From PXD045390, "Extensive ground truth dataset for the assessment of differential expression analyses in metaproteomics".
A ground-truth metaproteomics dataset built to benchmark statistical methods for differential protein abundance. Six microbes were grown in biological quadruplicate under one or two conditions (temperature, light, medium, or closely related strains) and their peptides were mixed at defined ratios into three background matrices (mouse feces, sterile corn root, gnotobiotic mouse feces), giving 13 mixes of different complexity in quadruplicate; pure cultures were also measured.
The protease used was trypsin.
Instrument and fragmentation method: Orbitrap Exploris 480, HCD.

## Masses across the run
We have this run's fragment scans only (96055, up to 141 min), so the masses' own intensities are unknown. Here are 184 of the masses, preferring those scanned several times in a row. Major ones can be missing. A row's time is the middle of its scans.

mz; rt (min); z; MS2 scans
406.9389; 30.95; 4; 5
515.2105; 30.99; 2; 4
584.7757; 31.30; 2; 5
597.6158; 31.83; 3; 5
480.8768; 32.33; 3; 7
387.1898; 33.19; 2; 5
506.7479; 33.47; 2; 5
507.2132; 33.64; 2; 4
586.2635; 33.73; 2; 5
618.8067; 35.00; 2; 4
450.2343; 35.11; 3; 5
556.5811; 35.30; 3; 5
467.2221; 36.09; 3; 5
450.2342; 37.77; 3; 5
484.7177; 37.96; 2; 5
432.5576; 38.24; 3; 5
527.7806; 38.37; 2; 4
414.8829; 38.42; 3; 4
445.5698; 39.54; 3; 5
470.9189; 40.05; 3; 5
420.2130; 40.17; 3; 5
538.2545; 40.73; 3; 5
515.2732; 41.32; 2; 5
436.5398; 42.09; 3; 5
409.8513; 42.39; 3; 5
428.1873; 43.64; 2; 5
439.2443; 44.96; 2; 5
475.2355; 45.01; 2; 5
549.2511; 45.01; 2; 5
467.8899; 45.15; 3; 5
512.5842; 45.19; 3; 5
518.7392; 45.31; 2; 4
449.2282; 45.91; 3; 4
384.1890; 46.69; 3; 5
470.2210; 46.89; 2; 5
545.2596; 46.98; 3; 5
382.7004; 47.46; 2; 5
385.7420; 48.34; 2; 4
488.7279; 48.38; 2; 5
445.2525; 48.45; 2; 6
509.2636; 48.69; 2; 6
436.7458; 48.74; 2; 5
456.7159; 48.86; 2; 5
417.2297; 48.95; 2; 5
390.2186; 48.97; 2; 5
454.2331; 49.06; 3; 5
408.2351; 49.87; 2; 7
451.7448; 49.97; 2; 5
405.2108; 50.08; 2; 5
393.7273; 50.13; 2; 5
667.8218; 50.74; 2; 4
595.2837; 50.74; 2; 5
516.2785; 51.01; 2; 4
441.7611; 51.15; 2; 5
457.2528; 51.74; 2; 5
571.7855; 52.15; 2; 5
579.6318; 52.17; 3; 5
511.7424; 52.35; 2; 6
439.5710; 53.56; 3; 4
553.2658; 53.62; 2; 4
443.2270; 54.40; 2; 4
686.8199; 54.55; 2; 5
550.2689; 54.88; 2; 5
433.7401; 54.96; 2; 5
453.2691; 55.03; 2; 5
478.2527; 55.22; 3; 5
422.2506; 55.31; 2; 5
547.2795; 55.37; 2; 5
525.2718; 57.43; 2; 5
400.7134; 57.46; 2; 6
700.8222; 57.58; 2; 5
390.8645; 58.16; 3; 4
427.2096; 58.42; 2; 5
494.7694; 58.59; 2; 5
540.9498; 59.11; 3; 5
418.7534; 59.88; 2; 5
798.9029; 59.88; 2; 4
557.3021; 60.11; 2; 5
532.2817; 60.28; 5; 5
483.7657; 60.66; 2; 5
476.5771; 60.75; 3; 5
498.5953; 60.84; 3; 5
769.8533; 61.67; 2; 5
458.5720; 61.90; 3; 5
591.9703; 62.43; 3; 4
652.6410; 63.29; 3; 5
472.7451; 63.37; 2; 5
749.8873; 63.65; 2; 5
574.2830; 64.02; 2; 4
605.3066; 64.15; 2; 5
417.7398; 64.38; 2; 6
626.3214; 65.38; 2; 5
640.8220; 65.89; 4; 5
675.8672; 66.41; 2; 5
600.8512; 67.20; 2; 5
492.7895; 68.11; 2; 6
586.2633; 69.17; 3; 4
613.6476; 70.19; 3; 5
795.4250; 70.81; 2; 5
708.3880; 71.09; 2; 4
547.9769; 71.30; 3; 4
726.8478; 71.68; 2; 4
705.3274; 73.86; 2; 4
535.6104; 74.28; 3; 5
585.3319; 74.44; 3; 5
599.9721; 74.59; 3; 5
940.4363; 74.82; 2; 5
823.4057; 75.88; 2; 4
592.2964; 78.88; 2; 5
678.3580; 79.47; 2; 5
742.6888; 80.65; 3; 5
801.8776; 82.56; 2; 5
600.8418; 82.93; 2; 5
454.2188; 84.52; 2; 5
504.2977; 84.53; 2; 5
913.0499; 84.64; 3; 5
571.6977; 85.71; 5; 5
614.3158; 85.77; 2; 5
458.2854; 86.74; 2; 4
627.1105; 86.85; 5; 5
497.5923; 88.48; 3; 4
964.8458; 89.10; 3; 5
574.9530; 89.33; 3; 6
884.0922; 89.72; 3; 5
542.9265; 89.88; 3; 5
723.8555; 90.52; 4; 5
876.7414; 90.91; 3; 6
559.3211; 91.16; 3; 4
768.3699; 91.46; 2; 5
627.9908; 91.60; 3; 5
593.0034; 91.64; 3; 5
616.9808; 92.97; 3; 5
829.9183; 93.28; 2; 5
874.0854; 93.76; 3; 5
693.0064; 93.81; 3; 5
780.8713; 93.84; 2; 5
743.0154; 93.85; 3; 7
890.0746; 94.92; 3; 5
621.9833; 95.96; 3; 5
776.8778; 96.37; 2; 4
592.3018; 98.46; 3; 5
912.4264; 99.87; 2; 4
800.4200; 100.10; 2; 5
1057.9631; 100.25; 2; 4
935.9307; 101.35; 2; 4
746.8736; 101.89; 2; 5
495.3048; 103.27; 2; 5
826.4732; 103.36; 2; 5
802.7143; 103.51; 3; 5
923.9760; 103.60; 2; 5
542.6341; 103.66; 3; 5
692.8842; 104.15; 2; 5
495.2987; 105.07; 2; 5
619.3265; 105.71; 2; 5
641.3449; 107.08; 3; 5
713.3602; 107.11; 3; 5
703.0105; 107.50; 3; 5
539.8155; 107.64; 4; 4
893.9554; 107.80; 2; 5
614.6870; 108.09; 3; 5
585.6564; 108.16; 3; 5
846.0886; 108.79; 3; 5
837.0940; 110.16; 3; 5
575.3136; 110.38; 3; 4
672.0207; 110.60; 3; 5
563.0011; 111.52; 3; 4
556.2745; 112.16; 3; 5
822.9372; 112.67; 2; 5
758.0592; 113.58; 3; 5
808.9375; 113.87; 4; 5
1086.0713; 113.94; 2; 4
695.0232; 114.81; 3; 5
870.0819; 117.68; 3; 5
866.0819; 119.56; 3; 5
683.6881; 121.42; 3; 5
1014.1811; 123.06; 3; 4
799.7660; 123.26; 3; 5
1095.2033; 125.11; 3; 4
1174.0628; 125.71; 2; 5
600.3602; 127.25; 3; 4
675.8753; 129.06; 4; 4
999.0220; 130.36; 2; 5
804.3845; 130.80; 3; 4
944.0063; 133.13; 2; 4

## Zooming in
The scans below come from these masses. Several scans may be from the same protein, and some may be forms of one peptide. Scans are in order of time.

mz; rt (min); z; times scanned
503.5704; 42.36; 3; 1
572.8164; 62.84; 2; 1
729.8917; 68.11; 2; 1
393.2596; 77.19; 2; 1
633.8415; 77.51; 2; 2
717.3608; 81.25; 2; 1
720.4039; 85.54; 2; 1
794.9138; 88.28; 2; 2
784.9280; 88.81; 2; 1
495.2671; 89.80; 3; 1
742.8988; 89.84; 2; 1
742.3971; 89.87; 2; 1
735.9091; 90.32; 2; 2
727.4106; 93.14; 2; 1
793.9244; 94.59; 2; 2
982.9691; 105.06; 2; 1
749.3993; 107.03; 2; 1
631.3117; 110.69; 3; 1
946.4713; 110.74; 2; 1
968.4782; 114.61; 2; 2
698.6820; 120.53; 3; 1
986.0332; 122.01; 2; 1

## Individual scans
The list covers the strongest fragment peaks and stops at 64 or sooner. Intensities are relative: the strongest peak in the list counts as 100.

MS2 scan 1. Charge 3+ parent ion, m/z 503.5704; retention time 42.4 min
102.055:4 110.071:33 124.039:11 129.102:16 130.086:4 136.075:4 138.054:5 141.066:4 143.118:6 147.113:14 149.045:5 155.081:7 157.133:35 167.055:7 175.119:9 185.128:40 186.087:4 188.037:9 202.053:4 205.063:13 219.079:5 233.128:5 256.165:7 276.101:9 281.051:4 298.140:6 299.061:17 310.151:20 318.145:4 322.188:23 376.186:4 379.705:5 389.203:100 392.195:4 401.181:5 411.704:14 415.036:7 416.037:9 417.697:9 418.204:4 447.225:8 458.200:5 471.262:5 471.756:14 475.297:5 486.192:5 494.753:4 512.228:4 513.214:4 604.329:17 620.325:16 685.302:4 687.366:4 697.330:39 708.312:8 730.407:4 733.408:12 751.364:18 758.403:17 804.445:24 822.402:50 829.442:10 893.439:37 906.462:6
Top candidate: ESVAVDSLN[+0.9840]GHDHK (prob. 30%)
Fragment ions: 102.055 [a1] | 110.071 [Imm-H] | 129.102 [y1-H2O] | 130.086 [y1-NH3] | 147.113 [y1] | 298.140 [b3-H2O] | 512.228 [y9++] | 708.312 [y6]

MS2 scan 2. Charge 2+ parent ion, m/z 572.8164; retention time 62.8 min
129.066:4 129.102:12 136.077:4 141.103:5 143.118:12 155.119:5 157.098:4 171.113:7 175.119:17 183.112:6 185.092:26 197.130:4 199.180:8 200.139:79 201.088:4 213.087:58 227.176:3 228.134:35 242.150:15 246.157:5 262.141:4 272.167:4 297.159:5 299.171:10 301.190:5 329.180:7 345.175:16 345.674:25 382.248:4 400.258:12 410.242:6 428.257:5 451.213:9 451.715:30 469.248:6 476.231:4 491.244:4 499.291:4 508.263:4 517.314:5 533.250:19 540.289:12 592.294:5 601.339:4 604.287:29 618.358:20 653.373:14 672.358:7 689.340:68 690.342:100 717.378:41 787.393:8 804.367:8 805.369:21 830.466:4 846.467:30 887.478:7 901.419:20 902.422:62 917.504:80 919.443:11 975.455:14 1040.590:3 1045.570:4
Top candidate: NIAEVTTAVAR (prob. 60%)
Fragment ions: 175.119 [y1] | 200.139 [a2] | 228.134 [b2] | 242.150 [internal AVA] | 246.157 [y2] | 299.171 [b3] | 517.314 [y5] | 618.358 [y6] | 846.467 [y8] | 917.504 [y9]

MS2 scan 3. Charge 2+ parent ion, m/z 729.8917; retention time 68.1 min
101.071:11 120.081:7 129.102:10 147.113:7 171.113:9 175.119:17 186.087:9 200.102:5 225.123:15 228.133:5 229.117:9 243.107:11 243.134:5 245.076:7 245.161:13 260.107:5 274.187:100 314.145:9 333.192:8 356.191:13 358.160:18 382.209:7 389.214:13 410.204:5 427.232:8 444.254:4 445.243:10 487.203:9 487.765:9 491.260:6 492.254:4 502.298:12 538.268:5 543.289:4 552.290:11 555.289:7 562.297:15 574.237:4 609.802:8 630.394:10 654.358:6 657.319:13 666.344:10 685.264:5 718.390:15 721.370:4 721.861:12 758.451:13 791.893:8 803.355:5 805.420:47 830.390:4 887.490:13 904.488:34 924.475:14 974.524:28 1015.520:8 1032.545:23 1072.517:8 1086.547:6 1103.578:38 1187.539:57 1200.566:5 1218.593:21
Top candidate: LGGQAQVSGVAGTWK (prob. 99%)
Fragment ions: 101.071 [Imm-Q] | 129.102 [y1-H2O] | 147.113 [y1] | 171.113 [b2] | 228.133 [b3] | 243.107 [internal GGQ] | 314.145 [internal GGQA] | 333.192 [y2] | 356.191 [b4] | 410.204 [b5-NH3] | 427.232 [b5] | 491.260 [y4] | 543.289 [y11-H2O++] | 552.290 [y11++] | 555.289 [b6] | 562.297 [y5] | 654.358 [b7] | 718.390 [y7] | 721.370 [prec-NH3++] | 805.420 [y8] | 904.488 [y9] | 1015.520 [y10-NH3] | 1032.545 [y10] | 1086.547 [y11-NH3] | 1103.578 [y11]

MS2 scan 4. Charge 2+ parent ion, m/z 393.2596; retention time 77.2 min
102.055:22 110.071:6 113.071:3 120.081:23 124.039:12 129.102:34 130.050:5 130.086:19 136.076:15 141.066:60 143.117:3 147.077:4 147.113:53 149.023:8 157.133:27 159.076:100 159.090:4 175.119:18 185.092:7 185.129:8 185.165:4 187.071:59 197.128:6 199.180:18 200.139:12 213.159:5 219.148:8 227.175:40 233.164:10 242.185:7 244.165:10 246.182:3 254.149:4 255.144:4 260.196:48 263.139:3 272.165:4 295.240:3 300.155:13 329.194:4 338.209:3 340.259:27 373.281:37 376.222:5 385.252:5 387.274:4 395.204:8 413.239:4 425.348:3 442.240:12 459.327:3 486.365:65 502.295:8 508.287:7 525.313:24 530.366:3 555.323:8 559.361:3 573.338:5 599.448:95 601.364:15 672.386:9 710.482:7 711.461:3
Top candidate: GEILLLK (prob. 98%)
Fragment ions: 102.055 [Imm-E] | 129.102 [y1-H2O] | 130.086 [y1-NH3] | 147.113 [y1] | 159.076 [a2] | 187.071 [b2] | 199.180 [internal IL-CO] | 227.175 [internal IL] | 242.185 [y2-H2O] | 260.196 [y2] | 300.155 [b3] | 340.259 [internal ILL] | 373.281 [y3] | 413.239 [b4] | 486.365 [y4] | 599.448 [y5] | 710.482 [y6-H2O] | 711.461 [y6-NH3]

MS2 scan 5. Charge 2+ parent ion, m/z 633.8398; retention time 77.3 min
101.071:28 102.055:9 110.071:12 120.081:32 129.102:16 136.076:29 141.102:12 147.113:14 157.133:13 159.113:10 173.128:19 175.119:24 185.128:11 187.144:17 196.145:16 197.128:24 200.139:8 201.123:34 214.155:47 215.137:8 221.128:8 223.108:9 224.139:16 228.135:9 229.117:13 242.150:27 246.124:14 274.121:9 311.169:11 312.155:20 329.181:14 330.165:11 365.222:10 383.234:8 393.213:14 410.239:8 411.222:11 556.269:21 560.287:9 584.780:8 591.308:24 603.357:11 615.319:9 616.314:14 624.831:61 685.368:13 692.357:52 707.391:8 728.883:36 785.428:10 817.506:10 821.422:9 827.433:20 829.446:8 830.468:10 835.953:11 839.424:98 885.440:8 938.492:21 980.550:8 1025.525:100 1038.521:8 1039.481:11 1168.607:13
Top candidate: QLSVFTSEVTR (prob. 99%)
Fragment ions: 101.071 [a1] | 102.055 [Imm-E] | 120.081 [Imm-F] | 173.128 [internal LS-CO] | 175.119 [y1] | 201.123 [internal LS] | 214.155 [a2] | 224.139 [b2-H2O] | 229.117 [internal EV] | 242.150 [b2] | 311.169 [b3-H2O] | 312.155 [b3-NH3] | 329.181 [b3] | 330.165 [internal EVT] | 410.239 [b4-H2O] | 411.222 [b4-NH3] | 591.308 [y5] | 624.831 [prec-H2O++] | 692.357 [y6] | 839.424 [y7] | 938.492 [y8] | 1025.525 [y9]

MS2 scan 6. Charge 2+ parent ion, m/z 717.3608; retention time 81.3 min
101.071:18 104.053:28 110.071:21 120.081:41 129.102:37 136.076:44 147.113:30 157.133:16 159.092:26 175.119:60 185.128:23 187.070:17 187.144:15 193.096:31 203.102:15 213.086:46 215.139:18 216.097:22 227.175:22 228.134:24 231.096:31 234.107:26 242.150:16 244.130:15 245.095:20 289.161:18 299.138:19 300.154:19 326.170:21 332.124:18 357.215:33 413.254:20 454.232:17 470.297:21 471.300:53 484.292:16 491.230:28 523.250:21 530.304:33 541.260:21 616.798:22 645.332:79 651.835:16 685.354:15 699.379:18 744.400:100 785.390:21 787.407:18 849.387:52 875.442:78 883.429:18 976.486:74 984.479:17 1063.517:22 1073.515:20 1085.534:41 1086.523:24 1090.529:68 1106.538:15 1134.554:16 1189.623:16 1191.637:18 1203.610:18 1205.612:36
Top candidate: ETLNTMVDQLNR (prob. 90%)
Fragment ions: 101.071 [Imm-Q] | 104.053 [Imm-M] | 175.119 [y1] | 203.102 [a2] | 213.086 [b2-H2O] | 231.096 [b2] | 289.161 [y2] | 326.170 [b3-H2O] | 530.304 [y4] | 541.260 [b5-H2O] | 645.332 [y5] | 744.400 [y6] | 875.442 [y7] | 976.486 [y8] | 1073.515 [y9-NH3] | 1090.529 [y9] | 1203.610 [y10]

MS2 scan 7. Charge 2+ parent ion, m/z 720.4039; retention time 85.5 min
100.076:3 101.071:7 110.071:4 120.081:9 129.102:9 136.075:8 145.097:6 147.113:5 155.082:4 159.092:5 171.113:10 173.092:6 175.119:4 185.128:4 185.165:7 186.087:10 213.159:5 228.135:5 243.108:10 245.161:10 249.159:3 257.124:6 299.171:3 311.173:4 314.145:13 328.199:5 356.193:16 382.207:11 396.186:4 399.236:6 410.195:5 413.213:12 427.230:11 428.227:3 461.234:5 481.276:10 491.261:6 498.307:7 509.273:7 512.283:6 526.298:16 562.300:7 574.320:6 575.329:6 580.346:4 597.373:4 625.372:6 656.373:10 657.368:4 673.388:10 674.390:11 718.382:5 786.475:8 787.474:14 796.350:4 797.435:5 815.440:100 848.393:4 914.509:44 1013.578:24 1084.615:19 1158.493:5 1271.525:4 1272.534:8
Top candidate: LGGQAVVPGVAGTWK (prob. 99%)
Fragment ions: 101.071 [Imm-Q] | 129.102 [y1-H2O] | 147.113 [y1] | 155.082 [internal PG] | 159.092 [Imm-W] | 171.113 [b2] | 186.087 [internal GQ] | 228.135 [b3] | 243.108 [internal GGQ] | 257.124 [internal GQA] | 299.171 [internal QAV] | 314.145 [internal GGQA] | 328.199 [a4] | 356.193 [b4] | 382.207 [internal PGVAG] | 399.236 [a5] | 427.230 [b5] | 491.261 [y4] | 498.307 [a6] | 509.273 [b6-NH3] | 526.298 [b6] | 562.300 [y5] | 597.373 [a7] | 625.372 [b7] | 718.382 [y7] | 797.435 [y8-H2O] | 815.440 [y8] | 914.509 [y9] | 1013.578 [y10] | 1084.615 [y11]
Another precursor seems to contribute: ATFTPHVDDGDNVIVINAEK/3 at m/z 719.03, with 173.092 [b2] | 461.234 [y4] | 574.320 [y5] | 673.388 [y6] | 786.475 [y7]

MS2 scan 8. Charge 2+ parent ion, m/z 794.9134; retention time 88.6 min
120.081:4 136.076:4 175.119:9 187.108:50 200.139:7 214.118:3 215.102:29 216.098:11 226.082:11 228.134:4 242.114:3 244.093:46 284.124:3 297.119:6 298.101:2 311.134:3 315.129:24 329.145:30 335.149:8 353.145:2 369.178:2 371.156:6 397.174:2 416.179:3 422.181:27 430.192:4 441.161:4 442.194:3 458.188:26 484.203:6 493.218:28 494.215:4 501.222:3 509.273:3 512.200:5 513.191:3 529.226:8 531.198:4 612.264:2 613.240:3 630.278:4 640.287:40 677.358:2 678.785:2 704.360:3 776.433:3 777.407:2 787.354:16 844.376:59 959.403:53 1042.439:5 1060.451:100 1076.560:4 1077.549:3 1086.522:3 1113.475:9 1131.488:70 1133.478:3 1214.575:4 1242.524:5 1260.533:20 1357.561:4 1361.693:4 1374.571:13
Top candidate: NIADVSTAIANGDLSK (prob. 60%)
Fragment ions: 200.139 [a2] | 228.134 [b2] | 397.174 [b4-NH3] | 704.360 [y7] | 1076.560 [y11] | 1361.693 [y14]
Another precursor seems to contribute: DVNEATDGFFASC[+57.0215]R/2 at m/z 794.84, with 175.119 [y1] | 215.102 [b2] | 329.145 [b3] | 335.149 [y2] | 422.181 [y3] | 458.188 [b4] | 493.218 [y4] | 529.226 [b5] | 630.278 [b6] | 640.287 [y5] | 787.354 [y6] | 844.376 [y7] | 959.403 [y8] | 1060.451 [y9] | 1131.488 [y10] | 1260.533 [y11] | 1374.571 [y12]

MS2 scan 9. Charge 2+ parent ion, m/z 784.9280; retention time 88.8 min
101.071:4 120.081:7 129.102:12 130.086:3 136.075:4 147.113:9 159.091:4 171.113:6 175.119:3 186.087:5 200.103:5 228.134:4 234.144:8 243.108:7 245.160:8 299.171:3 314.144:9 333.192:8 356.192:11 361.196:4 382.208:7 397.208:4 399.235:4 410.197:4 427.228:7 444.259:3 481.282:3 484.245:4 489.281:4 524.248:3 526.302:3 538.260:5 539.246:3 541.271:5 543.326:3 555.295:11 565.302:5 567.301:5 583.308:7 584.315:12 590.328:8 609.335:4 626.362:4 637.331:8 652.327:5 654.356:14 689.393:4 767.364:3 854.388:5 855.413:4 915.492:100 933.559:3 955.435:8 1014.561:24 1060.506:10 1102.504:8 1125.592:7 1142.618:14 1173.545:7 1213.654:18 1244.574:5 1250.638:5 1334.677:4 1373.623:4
Top candidate: LGGQAQVPEVTGVWK (prob. 99%)
Fragment ions: 101.071 [Imm-Q] | 129.102 [y1-H2O] | 130.086 [y1-NH3] | 147.113 [y1] | 159.091 [Imm-W] | 171.113 [b2] | 186.087 [internal GQ] | 200.103 [internal QA] | 228.134 [b3] | 243.108 [internal GGQ] | 299.171 [internal AQV] | 314.144 [internal GGQA] | 333.192 [y2] | 356.192 [b4] | 399.235 [a5] | 427.228 [b5] | 489.281 [y4] | 538.260 [b6-NH3] | 583.308 [internal PEVTGV] | 590.328 [y5] | 626.362 [a7] | 637.331 [b7-NH3] | 654.356 [b7] | 689.393 [y6] | 915.492 [y8] | 1014.561 [y9] | 1125.592 [y10-NH3] | 1142.618 [y10] | 1213.654 [y11]

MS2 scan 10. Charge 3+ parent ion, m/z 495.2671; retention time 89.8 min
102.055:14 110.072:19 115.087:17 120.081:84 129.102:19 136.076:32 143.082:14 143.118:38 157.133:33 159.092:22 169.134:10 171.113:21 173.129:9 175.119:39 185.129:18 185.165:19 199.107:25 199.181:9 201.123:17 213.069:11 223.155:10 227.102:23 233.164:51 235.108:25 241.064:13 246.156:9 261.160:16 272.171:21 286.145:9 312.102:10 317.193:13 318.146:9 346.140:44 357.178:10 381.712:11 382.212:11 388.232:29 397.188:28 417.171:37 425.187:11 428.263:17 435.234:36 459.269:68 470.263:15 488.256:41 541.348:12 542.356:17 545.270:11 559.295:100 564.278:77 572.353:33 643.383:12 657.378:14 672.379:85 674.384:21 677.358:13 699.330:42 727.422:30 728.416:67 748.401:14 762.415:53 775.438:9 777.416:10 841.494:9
Top candidate: VADALNDIIAANQR (prob. 99%)
Fragment ions: 143.118 [a2] | 171.113 [b2] | 175.119 [y1] | 286.145 [b3] | 357.178 [b4] | 470.263 [b5] | 488.256 [y4] | 559.295 [y5] | 672.379 [y6] | 699.330 [b7]

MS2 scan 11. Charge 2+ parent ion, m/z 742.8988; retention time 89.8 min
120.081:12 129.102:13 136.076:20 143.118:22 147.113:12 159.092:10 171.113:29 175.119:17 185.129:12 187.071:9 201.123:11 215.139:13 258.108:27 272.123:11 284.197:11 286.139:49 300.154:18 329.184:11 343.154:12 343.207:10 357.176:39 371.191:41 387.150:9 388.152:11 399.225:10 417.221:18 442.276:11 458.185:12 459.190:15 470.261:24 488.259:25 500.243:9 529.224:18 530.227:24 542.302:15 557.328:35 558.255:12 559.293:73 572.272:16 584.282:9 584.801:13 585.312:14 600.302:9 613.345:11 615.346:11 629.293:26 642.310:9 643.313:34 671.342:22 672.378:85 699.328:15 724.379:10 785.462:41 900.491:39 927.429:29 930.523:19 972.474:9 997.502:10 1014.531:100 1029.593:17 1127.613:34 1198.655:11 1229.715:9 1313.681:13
Top candidate: VADALNDIIAANQR as its M+1 isotope (prob. 99%)
Fragment ions: 143.118 [a2] | 171.113 [b2] | 175.119 [y1] | 185.129 [internal AL] | 187.071 [internal AD] | 258.108 [internal ADA] | 286.139 [b3] | 300.154 [internal DAL] | 329.184 [a4] | 357.176 [b4] | 371.191 [internal ADAL] | 417.221 [y3] | 470.261 [b5] | 488.259 [y4] | 559.293 [y5] | 672.378 [y6] | 699.328 [b7] | 785.462 [y7] | 900.491 [y8] | 997.502 [y9-NH3] | 1014.531 [y9] | 1127.613 [y10] | 1198.655 [y11] | 1313.681 [y12]

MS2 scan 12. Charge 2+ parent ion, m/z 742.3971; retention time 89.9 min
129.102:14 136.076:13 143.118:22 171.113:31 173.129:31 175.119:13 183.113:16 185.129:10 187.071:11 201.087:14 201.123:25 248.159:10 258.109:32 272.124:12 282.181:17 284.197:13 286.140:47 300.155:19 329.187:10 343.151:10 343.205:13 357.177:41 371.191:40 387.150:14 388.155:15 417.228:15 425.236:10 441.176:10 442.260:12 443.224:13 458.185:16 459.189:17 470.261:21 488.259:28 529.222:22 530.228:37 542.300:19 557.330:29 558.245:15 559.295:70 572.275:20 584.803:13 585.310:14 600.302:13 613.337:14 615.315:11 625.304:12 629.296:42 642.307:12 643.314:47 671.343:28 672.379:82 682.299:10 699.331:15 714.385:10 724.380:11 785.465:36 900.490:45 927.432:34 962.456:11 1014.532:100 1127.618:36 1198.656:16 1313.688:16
Same neutral mass as scan 10, at another charge and at about the same time. Shared peaks include scan 10's b3, b4, b5, b7, y1, y4, y5 and y6.
Top candidate: VADALNDIIAANQR (prob. 99%)
Fragment ions: 143.118 [a2] | 171.113 [b2] | 175.119 [y1] | 185.129 [internal AL] | 187.071 [internal AD] | 258.109 [internal ADA] | 286.140 [b3] | 300.155 [internal DAL] | 357.177 [b4] | 371.191 [internal ADAL] | 470.261 [b5] | 488.259 [y4] | 559.295 [y5] | 672.379 [y6] | 682.299 [b7-NH3] | 699.331 [b7] | 785.465 [y7] | 900.490 [y8] | 1014.532 [y9] | 1127.618 [y10] | 1198.656 [y11] | 1313.688 [y12]

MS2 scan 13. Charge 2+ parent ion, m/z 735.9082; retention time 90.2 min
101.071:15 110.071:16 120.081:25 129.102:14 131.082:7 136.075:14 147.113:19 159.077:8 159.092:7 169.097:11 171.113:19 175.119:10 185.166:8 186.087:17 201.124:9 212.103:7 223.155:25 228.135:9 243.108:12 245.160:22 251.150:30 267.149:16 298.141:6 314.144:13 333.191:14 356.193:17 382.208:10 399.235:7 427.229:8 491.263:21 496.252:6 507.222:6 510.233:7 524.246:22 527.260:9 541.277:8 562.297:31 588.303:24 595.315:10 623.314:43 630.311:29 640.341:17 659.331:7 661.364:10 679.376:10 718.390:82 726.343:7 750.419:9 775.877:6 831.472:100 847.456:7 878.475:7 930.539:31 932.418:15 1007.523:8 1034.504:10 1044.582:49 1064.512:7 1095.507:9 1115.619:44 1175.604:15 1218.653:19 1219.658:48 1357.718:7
Top candidate: LGGQANVLGVAGTWK (prob. 99%)
Fragment ions: 101.071 [Imm-Q] | 129.102 [y1-H2O] | 131.082 [internal GT-CO] | 147.113 [y1] | 159.077 [internal GT] | 159.092 [Imm-W] | 171.113 [b2] | 186.087 [internal GQ] | 228.135 [b3] | 243.108 [internal GGQ] | 314.144 [internal QAN] | 333.191 [y2] | 356.193 [b4] | 399.235 [a5] | 427.229 [b5] | 491.263 [y4] | 524.246 [b6-NH3] | 541.277 [b6] | 562.297 [y5] | 623.314 [b7-NH3] | 640.341 [b7] | 661.364 [y6] | 718.390 [y7] | 831.472 [y8] | 930.539 [y9] | 1044.582 [y10] | 1115.619 [y11] | 1357.718 [y14]

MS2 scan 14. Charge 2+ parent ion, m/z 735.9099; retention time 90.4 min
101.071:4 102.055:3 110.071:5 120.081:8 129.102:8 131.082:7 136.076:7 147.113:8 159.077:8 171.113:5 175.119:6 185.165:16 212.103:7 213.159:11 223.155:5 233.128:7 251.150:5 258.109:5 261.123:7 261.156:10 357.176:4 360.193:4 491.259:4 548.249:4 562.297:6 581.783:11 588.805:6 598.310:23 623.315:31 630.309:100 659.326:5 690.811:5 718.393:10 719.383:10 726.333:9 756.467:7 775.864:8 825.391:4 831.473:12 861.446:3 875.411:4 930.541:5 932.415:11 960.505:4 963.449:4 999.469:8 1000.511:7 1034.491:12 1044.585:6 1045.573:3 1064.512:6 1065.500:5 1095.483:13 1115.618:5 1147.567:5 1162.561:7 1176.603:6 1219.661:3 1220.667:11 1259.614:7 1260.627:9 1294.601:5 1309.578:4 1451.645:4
The same precursor as scan 13 and at about the same time. The peaks in common include scan 13's y1, y4, y5, y7, y8, y9, y10 and y11.
Top candidate: LGGQANVLGVAGTWK (prob. 99%)
Fragment ions: 101.071 [Imm-Q] | 129.102 [y1-H2O] | 147.113 [y1] | 171.113 [b2] | 491.259 [y4] | 562.297 [y5] | 623.315 [b7-NH3] | 718.393 [y7] | 831.473 [y8] | 930.541 [y9] | 1044.585 [y10] | 1115.618 [y11]

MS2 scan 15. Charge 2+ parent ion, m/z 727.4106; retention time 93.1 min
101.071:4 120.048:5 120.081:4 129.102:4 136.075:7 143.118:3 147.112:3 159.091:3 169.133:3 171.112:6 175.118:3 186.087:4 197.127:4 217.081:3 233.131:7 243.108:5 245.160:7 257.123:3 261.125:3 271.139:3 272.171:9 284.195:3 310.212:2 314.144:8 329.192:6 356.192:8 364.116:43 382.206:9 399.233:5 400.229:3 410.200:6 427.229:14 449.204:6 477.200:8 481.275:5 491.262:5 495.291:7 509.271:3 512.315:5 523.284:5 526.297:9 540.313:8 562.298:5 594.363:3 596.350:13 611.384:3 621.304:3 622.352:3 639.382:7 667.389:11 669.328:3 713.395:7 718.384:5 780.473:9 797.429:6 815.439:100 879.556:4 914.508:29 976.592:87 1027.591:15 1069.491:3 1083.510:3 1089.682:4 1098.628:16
Top candidate: LGGQALVPGVAGTWK (prob. 99%)
Fragment ions: 101.071 [Imm-Q] | 129.102 [y1-H2O] | 143.118 [a2] | 147.112 [y1] | 159.091 [Imm-W] | 169.133 [internal VP-CO] | 171.112 [b2] | 186.087 [internal GQ] | 197.127 [internal VP] | 243.108 [internal GGQ] | 257.123 [internal GQA] | 284.195 [internal ALV] | 310.212 [internal LVP] | 314.144 [internal GGQA] | 356.192 [b4] | 382.206 [internal PGVAG] | 399.233 [a5] | 410.200 [b5-NH3] | 427.229 [b5] | 491.262 [y4] | 512.315 [a6] | 523.284 [b6-NH3] | 540.313 [b6] | 562.298 [y5] | 611.384 [a7] | 622.352 [b7-NH3] | 639.382 [b7] | 718.384 [y7] | 797.429 [y8-H2O] | 815.439 [y8] | 914.508 [y9] | 1027.591 [y10] | 1098.628 [y11]
Another precursor seems to contribute: SEM[+15.9949]IPVIAPVAPGR/2 at m/z 726.90, with 175.118 [y1] | 217.081 [b2] | 329.192 [y3] | 364.116 [b3] | 400.229 [y4] | 477.200 [b4] | 596.350 [y6] | 667.389 [y7] | 780.473 [y8] | 976.592 [y10] | 1089.682 [y11]

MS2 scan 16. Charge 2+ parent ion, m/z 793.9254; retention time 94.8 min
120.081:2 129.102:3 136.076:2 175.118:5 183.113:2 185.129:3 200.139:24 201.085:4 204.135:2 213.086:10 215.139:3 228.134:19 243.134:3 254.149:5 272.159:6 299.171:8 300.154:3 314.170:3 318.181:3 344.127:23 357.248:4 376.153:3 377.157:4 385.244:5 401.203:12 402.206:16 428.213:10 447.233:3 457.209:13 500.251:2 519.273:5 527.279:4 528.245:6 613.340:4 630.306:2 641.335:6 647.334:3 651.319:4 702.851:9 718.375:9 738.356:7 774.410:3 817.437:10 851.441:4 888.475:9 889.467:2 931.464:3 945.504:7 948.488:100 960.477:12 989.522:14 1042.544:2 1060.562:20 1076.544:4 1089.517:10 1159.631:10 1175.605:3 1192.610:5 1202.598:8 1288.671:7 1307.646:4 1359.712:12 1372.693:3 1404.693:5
Top candidate: NIAEVATAVAQGDLSK (prob. 99%)
Fragment ions: 129.102 [y1-H2O] | 200.139 [a2] | 228.134 [b2] | 254.149 [internal VAT-H2O] | 272.159 [internal VAT] | 299.171 [b3] | 300.154 [internal AEV] | 314.170 [internal IAE] | 401.203 [internal EVAT] | 428.213 [b4] | 519.273 [y5] | 527.279 [b5] | 630.306 [y6-NH3] | 647.334 [y6] | 718.375 [y7] | 817.437 [y8] | 888.475 [y9] | 989.522 [y10] | 1042.544 [y11-H2O] | 1060.562 [y11] | 1159.631 [y12] | 1288.671 [y13] | 1359.712 [y14]
Another precursor seems to contribute: LAPDMLPLSGQYQR/2 at m/z 794.91, with 175.118 [y1] | 185.129 [b2] | 528.245 [b5] | 641.335 [b6] | 651.319 [y5] | 738.356 [y6] | 948.488 [y8] | 1192.610 [y10] | 1307.646 [y11] | 1404.693 [y12]

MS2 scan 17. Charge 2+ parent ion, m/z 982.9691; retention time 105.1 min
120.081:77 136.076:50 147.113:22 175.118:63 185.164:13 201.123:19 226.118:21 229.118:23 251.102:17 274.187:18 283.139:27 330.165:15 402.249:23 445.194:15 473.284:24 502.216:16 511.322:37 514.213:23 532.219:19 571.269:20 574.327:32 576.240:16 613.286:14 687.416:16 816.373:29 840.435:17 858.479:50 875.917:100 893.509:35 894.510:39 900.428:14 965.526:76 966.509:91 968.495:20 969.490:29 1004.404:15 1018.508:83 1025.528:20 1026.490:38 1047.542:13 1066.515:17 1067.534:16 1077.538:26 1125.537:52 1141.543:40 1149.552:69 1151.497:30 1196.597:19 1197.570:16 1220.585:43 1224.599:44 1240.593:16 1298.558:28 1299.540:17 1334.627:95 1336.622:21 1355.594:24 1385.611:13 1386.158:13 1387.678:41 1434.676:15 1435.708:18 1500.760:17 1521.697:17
Top candidate: DLTDSVNAMC[+57.0215]GNLTAQVR (prob. 90%)
Fragment ions: 175.118 [y1] | 201.123 [a2] | 229.118 [b2] | 274.187 [y2] | 330.165 [b3] | 402.249 [y3] | 445.194 [b4] | 473.284 [y4] | 514.213 [b5-H2O] | 532.219 [b5] | 574.327 [y5] | 613.286 [b6-H2O] | 687.416 [y6] | 816.373 [b8] | 858.479 [y8] | 1018.508 [y9] | 1149.552 [y10] | 1220.585 [y11] | 1334.627 [y12]

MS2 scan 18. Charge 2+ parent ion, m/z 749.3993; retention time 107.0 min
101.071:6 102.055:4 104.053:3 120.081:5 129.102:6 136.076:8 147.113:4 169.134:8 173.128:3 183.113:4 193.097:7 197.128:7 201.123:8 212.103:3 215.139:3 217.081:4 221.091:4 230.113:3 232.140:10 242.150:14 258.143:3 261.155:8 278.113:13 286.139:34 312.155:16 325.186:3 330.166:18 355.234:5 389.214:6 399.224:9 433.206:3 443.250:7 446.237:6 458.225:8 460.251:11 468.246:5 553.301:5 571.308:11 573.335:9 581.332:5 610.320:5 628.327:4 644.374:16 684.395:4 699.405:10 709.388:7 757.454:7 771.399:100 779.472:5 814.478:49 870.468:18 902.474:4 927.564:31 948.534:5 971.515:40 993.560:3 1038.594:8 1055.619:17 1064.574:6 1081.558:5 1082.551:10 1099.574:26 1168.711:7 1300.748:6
Top candidate: GDLLQTVPLDVDGR (prob. 99%)
Fragment ions: 101.071 [Imm-Q] | 169.134 [internal VP-CO] | 197.128 [internal VP] | 212.103 [internal QT-H2O] | 230.113 [internal QT] | 232.140 [y2] | 242.150 [internal LQ] | 258.143 [a3] | 286.139 [b3] | 355.234 [internal LLQ] | 399.224 [b4] | 446.237 [y4] | 610.320 [b6-H2O] | 628.327 [b6] | 709.388 [b7-H2O] | 771.399 [y7] | 870.468 [y8] | 971.515 [y9] | 1081.558 [y10-H2O] | 1082.551 [y10-NH3] | 1099.574 [y10]
Another precursor seems to contribute: ISELQLGLALAQGGK/2 at m/z 749.44, with 147.113 [y1] | 201.123 [b2] | 261.155 [y3] | 330.166 [b3] | 389.214 [y4] | 443.250 [b4] | 460.251 [y5] | 571.308 [b5] | 573.335 [y6] | 644.374 [y7] | 684.395 [b6] | 757.454 [y8] | 814.478 [y9] | 927.564 [y10] | 1055.619 [y11] | 1168.711 [y12]

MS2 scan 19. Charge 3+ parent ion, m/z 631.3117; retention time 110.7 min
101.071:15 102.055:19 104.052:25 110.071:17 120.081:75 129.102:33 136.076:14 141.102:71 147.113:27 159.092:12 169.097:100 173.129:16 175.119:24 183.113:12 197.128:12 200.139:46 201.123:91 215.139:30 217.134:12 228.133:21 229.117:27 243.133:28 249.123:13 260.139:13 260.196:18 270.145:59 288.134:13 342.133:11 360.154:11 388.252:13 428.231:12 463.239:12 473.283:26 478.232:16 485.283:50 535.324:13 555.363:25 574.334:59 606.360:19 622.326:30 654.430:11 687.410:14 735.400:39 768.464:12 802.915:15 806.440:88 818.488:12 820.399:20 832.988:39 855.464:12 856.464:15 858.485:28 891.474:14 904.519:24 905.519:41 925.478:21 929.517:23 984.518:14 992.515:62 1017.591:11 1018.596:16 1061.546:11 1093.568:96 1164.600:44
Top candidate: DLTDSVNSMAGNLTAQVR (prob. 90%)
Fragment ions: 101.071 [Imm-Q] | 104.052 [Imm-M] | 175.119 [y1] | 201.123 [a2] | 229.117 [b2] | 473.283 [y4] | 574.334 [y5] | 622.326 [y12-H2O++] | 687.410 [y6] | 858.485 [y8] | 929.517 [y9]

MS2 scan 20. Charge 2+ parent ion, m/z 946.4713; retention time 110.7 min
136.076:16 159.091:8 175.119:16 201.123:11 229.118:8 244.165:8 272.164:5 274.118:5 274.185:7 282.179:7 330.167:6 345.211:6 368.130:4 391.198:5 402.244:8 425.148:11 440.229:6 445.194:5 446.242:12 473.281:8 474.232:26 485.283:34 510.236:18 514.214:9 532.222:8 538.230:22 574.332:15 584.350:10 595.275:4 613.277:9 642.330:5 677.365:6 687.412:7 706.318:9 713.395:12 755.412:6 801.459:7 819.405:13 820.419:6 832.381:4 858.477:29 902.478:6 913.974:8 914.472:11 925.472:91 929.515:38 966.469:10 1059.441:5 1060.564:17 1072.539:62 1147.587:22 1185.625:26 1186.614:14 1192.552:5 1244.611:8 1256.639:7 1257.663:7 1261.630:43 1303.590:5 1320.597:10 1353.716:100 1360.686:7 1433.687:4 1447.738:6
The same neutral mass as scan 19, at another charge and at about the same time. The peaks in common include scan 19's b2, y1, y4, y5, y6, y8 and y9.
Top candidate: DLTDSVNSMAGNLTAQVR (prob. 90%)
Fragment ions: 175.119 [y1] | 201.123 [a2] | 229.118 [b2] | 274.185 [y2] | 330.167 [b3] | 402.244 [y3] | 445.194 [b4] | 473.281 [y4] | 514.214 [b5-H2O] | 532.222 [b5] | 574.332 [y5] | 613.277 [b6-H2O] | 687.412 [y6] | 801.459 [y7] | 832.381 [b8] | 858.477 [y8] | 929.515 [y9] | 1060.564 [y10] | 1147.587 [y11] | 1244.611 [y12-NH3] | 1261.630 [y12] | 1360.686 [y13] | 1447.738 [y14]
Another precursor seems to contribute: LGYGM[+15.9949]PALFPDEVPGGVR/2 at m/z 945.97, with 391.198 [b4] | 485.283 [y5] | 538.230 [b5] | 584.350 [y6] | 706.318 [b7] | 713.395 [y7] | 819.405 [b8] | 925.472 [y9] | 966.469 [b9] | 1072.539 [y10] | 1185.625 [y11] | 1353.716 [y13]

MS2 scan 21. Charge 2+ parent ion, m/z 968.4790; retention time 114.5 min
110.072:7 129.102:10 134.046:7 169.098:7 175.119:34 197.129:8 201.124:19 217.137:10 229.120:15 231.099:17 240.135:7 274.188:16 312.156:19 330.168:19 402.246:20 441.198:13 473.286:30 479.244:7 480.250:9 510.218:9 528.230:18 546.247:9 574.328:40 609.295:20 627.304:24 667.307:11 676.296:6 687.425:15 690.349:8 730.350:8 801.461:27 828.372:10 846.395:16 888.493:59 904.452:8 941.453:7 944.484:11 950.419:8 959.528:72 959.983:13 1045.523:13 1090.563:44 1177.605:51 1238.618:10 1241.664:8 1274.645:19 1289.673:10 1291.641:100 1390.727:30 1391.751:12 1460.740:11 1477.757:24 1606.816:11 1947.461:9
Top candidate: DLTESVNSMASNLTAQVR (prob. 99%)
Fragment ions: 175.119 [y1] | 201.124 [a2] | 229.120 [b2] | 231.099 [internal TE] | 274.188 [y2] | 312.156 [b3-H2O] | 330.168 [b3] | 402.246 [y3] | 441.198 [b4-H2O] | 473.286 [y4] | 528.230 [b5-H2O] | 546.247 [b5] | 574.328 [y5] | 627.304 [b6-H2O] | 687.425 [y6] | 801.461 [y7] | 828.372 [b8-H2O] | 846.395 [b8] | 888.493 [y8] | 959.528 [y9] | 959.983 [prec-NH3++] | 1090.563 [y10] | 1177.605 [y11] | 1274.645 [y12-NH3] | 1291.641 [y12] | 1390.727 [y13] | 1460.740 [y14-NH3] | 1477.757 [y14] | 1606.816 [y15]

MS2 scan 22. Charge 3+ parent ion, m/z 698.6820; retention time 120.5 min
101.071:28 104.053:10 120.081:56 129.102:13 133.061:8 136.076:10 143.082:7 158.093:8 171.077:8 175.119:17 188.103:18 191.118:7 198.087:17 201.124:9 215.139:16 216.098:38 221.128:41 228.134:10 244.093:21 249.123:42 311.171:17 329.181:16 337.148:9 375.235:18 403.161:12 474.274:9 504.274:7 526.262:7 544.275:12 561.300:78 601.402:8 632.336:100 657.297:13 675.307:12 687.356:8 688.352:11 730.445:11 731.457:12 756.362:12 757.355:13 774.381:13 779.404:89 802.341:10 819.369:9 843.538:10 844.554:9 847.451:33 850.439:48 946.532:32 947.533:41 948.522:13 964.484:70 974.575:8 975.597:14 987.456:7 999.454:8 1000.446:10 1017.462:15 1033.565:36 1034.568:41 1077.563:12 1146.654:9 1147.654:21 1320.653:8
Top candidate: NTINTMVDQLNAFAGEVTR (prob. 99%)
Fragment ions: 101.071 [Imm-Q] | 104.053 [Imm-M] | 120.081 [Imm-F] | 158.093 [y1-NH3] | 175.119 [y1] | 188.103 [a2] | 198.087 [b2-H2O] | 201.124 [internal VT] | 215.139 [internal TI] | 216.098 [b2] | 228.134 [internal IN] | 244.093 [internal DQ] | 311.171 [b3-H2O] | 329.181 [b3] | 375.235 [y3] | 504.274 [y4] | 526.262 [b5-H2O] | 544.275 [b5] | 561.300 [y5] | 632.336 [y6] | 657.297 [b6-H2O] | 675.307 [b6] | 756.362 [b7-H2O] | 757.355 [b7-NH3] | 774.381 [b7] | 779.404 [y7] | 850.439 [y8] | 964.484 [y9] | 999.454 [b9-H2O] | 1000.446 [b9-NH3] | 1017.462 [b9] | 1077.563 [y10] | 1320.653 [y12]

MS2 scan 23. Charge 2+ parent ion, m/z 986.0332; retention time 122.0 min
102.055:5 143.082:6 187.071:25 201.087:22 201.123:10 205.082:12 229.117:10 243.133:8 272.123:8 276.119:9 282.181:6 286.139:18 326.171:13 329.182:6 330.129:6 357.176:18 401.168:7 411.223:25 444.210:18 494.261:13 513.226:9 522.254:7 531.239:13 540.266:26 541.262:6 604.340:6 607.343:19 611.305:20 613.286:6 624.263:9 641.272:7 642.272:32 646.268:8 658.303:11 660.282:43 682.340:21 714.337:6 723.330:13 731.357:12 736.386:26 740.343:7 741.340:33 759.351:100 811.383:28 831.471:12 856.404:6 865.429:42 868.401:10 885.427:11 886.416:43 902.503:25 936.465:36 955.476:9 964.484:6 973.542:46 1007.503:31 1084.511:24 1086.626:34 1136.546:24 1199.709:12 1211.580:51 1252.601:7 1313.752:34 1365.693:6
Top candidate: DLTDNVNLLAANLTTQVR (prob. 90%)
Fragment ions: 201.123 [a2] | 229.117 [b2] | 604.340 [y5] | 641.272 [b6-NH3] | 658.303 [b6] | 831.471 [y7] | 868.401 [b8-NH3] | 885.427 [b8] | 902.503 [y8] | 973.542 [y9] | 1086.626 [y10] | 1199.709 [y11] | 1313.752 [y12]
Another precursor seems to contribute: DLGASSEVPVEPALEEAAEG/2 at m/z 985.46, with 205.082 [y2] | 276.119 [y3] | 286.139 [b3] | 357.176 [b4] | 444.210 [b5] | 531.239 [b6] | 660.282 [b7] | 759.351 [b8] | 856.404 [b9] | 886.416 [y9] | 955.476 [b10] | 1084.511 [b11] | 1211.580 [y12] | 1252.601 [b13] | 1365.693 [b14]

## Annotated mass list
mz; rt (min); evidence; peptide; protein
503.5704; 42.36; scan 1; ESVAVDSLN[+0.9840]GHDHK (only a guess); histidine kinase (Q1M399), if the peptide is right
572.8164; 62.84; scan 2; NIAEVTTAVAR (uncertain); -
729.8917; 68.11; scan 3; LGGQAQVSGVAGTWK; histidine kinase (Q1M399)
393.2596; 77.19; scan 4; GEILLLK; histidine kinase (Q1M399)
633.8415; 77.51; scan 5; QLSVFTSEVTR; histidine kinase (Q1M399)
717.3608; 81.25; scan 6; ETLNTMVDQLNR; histidine kinase (Q1M399)
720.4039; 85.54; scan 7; LGGQAVVPGVAGTWK; histidine kinase (Q1M399)
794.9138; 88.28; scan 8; NIADVSTAIANGDLSK (uncertain); histidine kinase (Q1M399), if the peptide is right
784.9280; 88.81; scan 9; LGGQAQVPEVTGVWK; histidine kinase (Q1M399)
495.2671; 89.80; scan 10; VADALNDIIAANQR; histidine kinase (Q1M399)
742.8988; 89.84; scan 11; VADALNDIIAANQR as its M+1 isotope; histidine kinase (Q1M399)
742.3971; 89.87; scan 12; VADALNDIIAANQR; histidine kinase (Q1M399)
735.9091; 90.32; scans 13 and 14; LGGQANVLGVAGTWK; histidine kinase (Q1M399)
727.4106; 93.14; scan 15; LGGQALVPGVAGTWK; histidine kinase (Q1M399)
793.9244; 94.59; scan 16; NIAEVATAVAQGDLSK; histidine kinase (Q1M399)
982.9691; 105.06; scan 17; DLTDSVNAMC[+57.0215]GNLTAQVR; histidine kinase (Q1M399)
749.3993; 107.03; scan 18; GDLLQTVPLDVDGR; histidine kinase (Q1M399)
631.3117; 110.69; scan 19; DLTDSVNSMAGNLTAQVR; histidine kinase (Q1M399)
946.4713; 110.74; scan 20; DLTDSVNSMAGNLTAQVR; histidine kinase (Q1M399)
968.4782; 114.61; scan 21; DLTESVNSMASNLTAQVR; histidine kinase (Q1M399)
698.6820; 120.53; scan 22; NTINTMVDQLNAFAGEVTR; histidine kinase (Q1M399)
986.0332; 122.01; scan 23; DLTDNVNLLAANLTTQVR; histidine kinase (Q1M399)

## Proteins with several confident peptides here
- Scans 3, 4, 5, 6, 7, 9, 10, 11, 12, 13, 14, 15, 16, 17, 18, 19, 20, 21, 22 and 23: 16 peptides of histidine kinase (pRL120718, Q1M399, Rhizobium johnstonii). These scans cover residues 61-74, 136-149, 168-178, 189-221, 281-313, 590-605, 649-681, 712-723, 804-822, 833-847, 889-895 and 925-957 of its 2099 residues. Scans 1 and 8 may belong here too.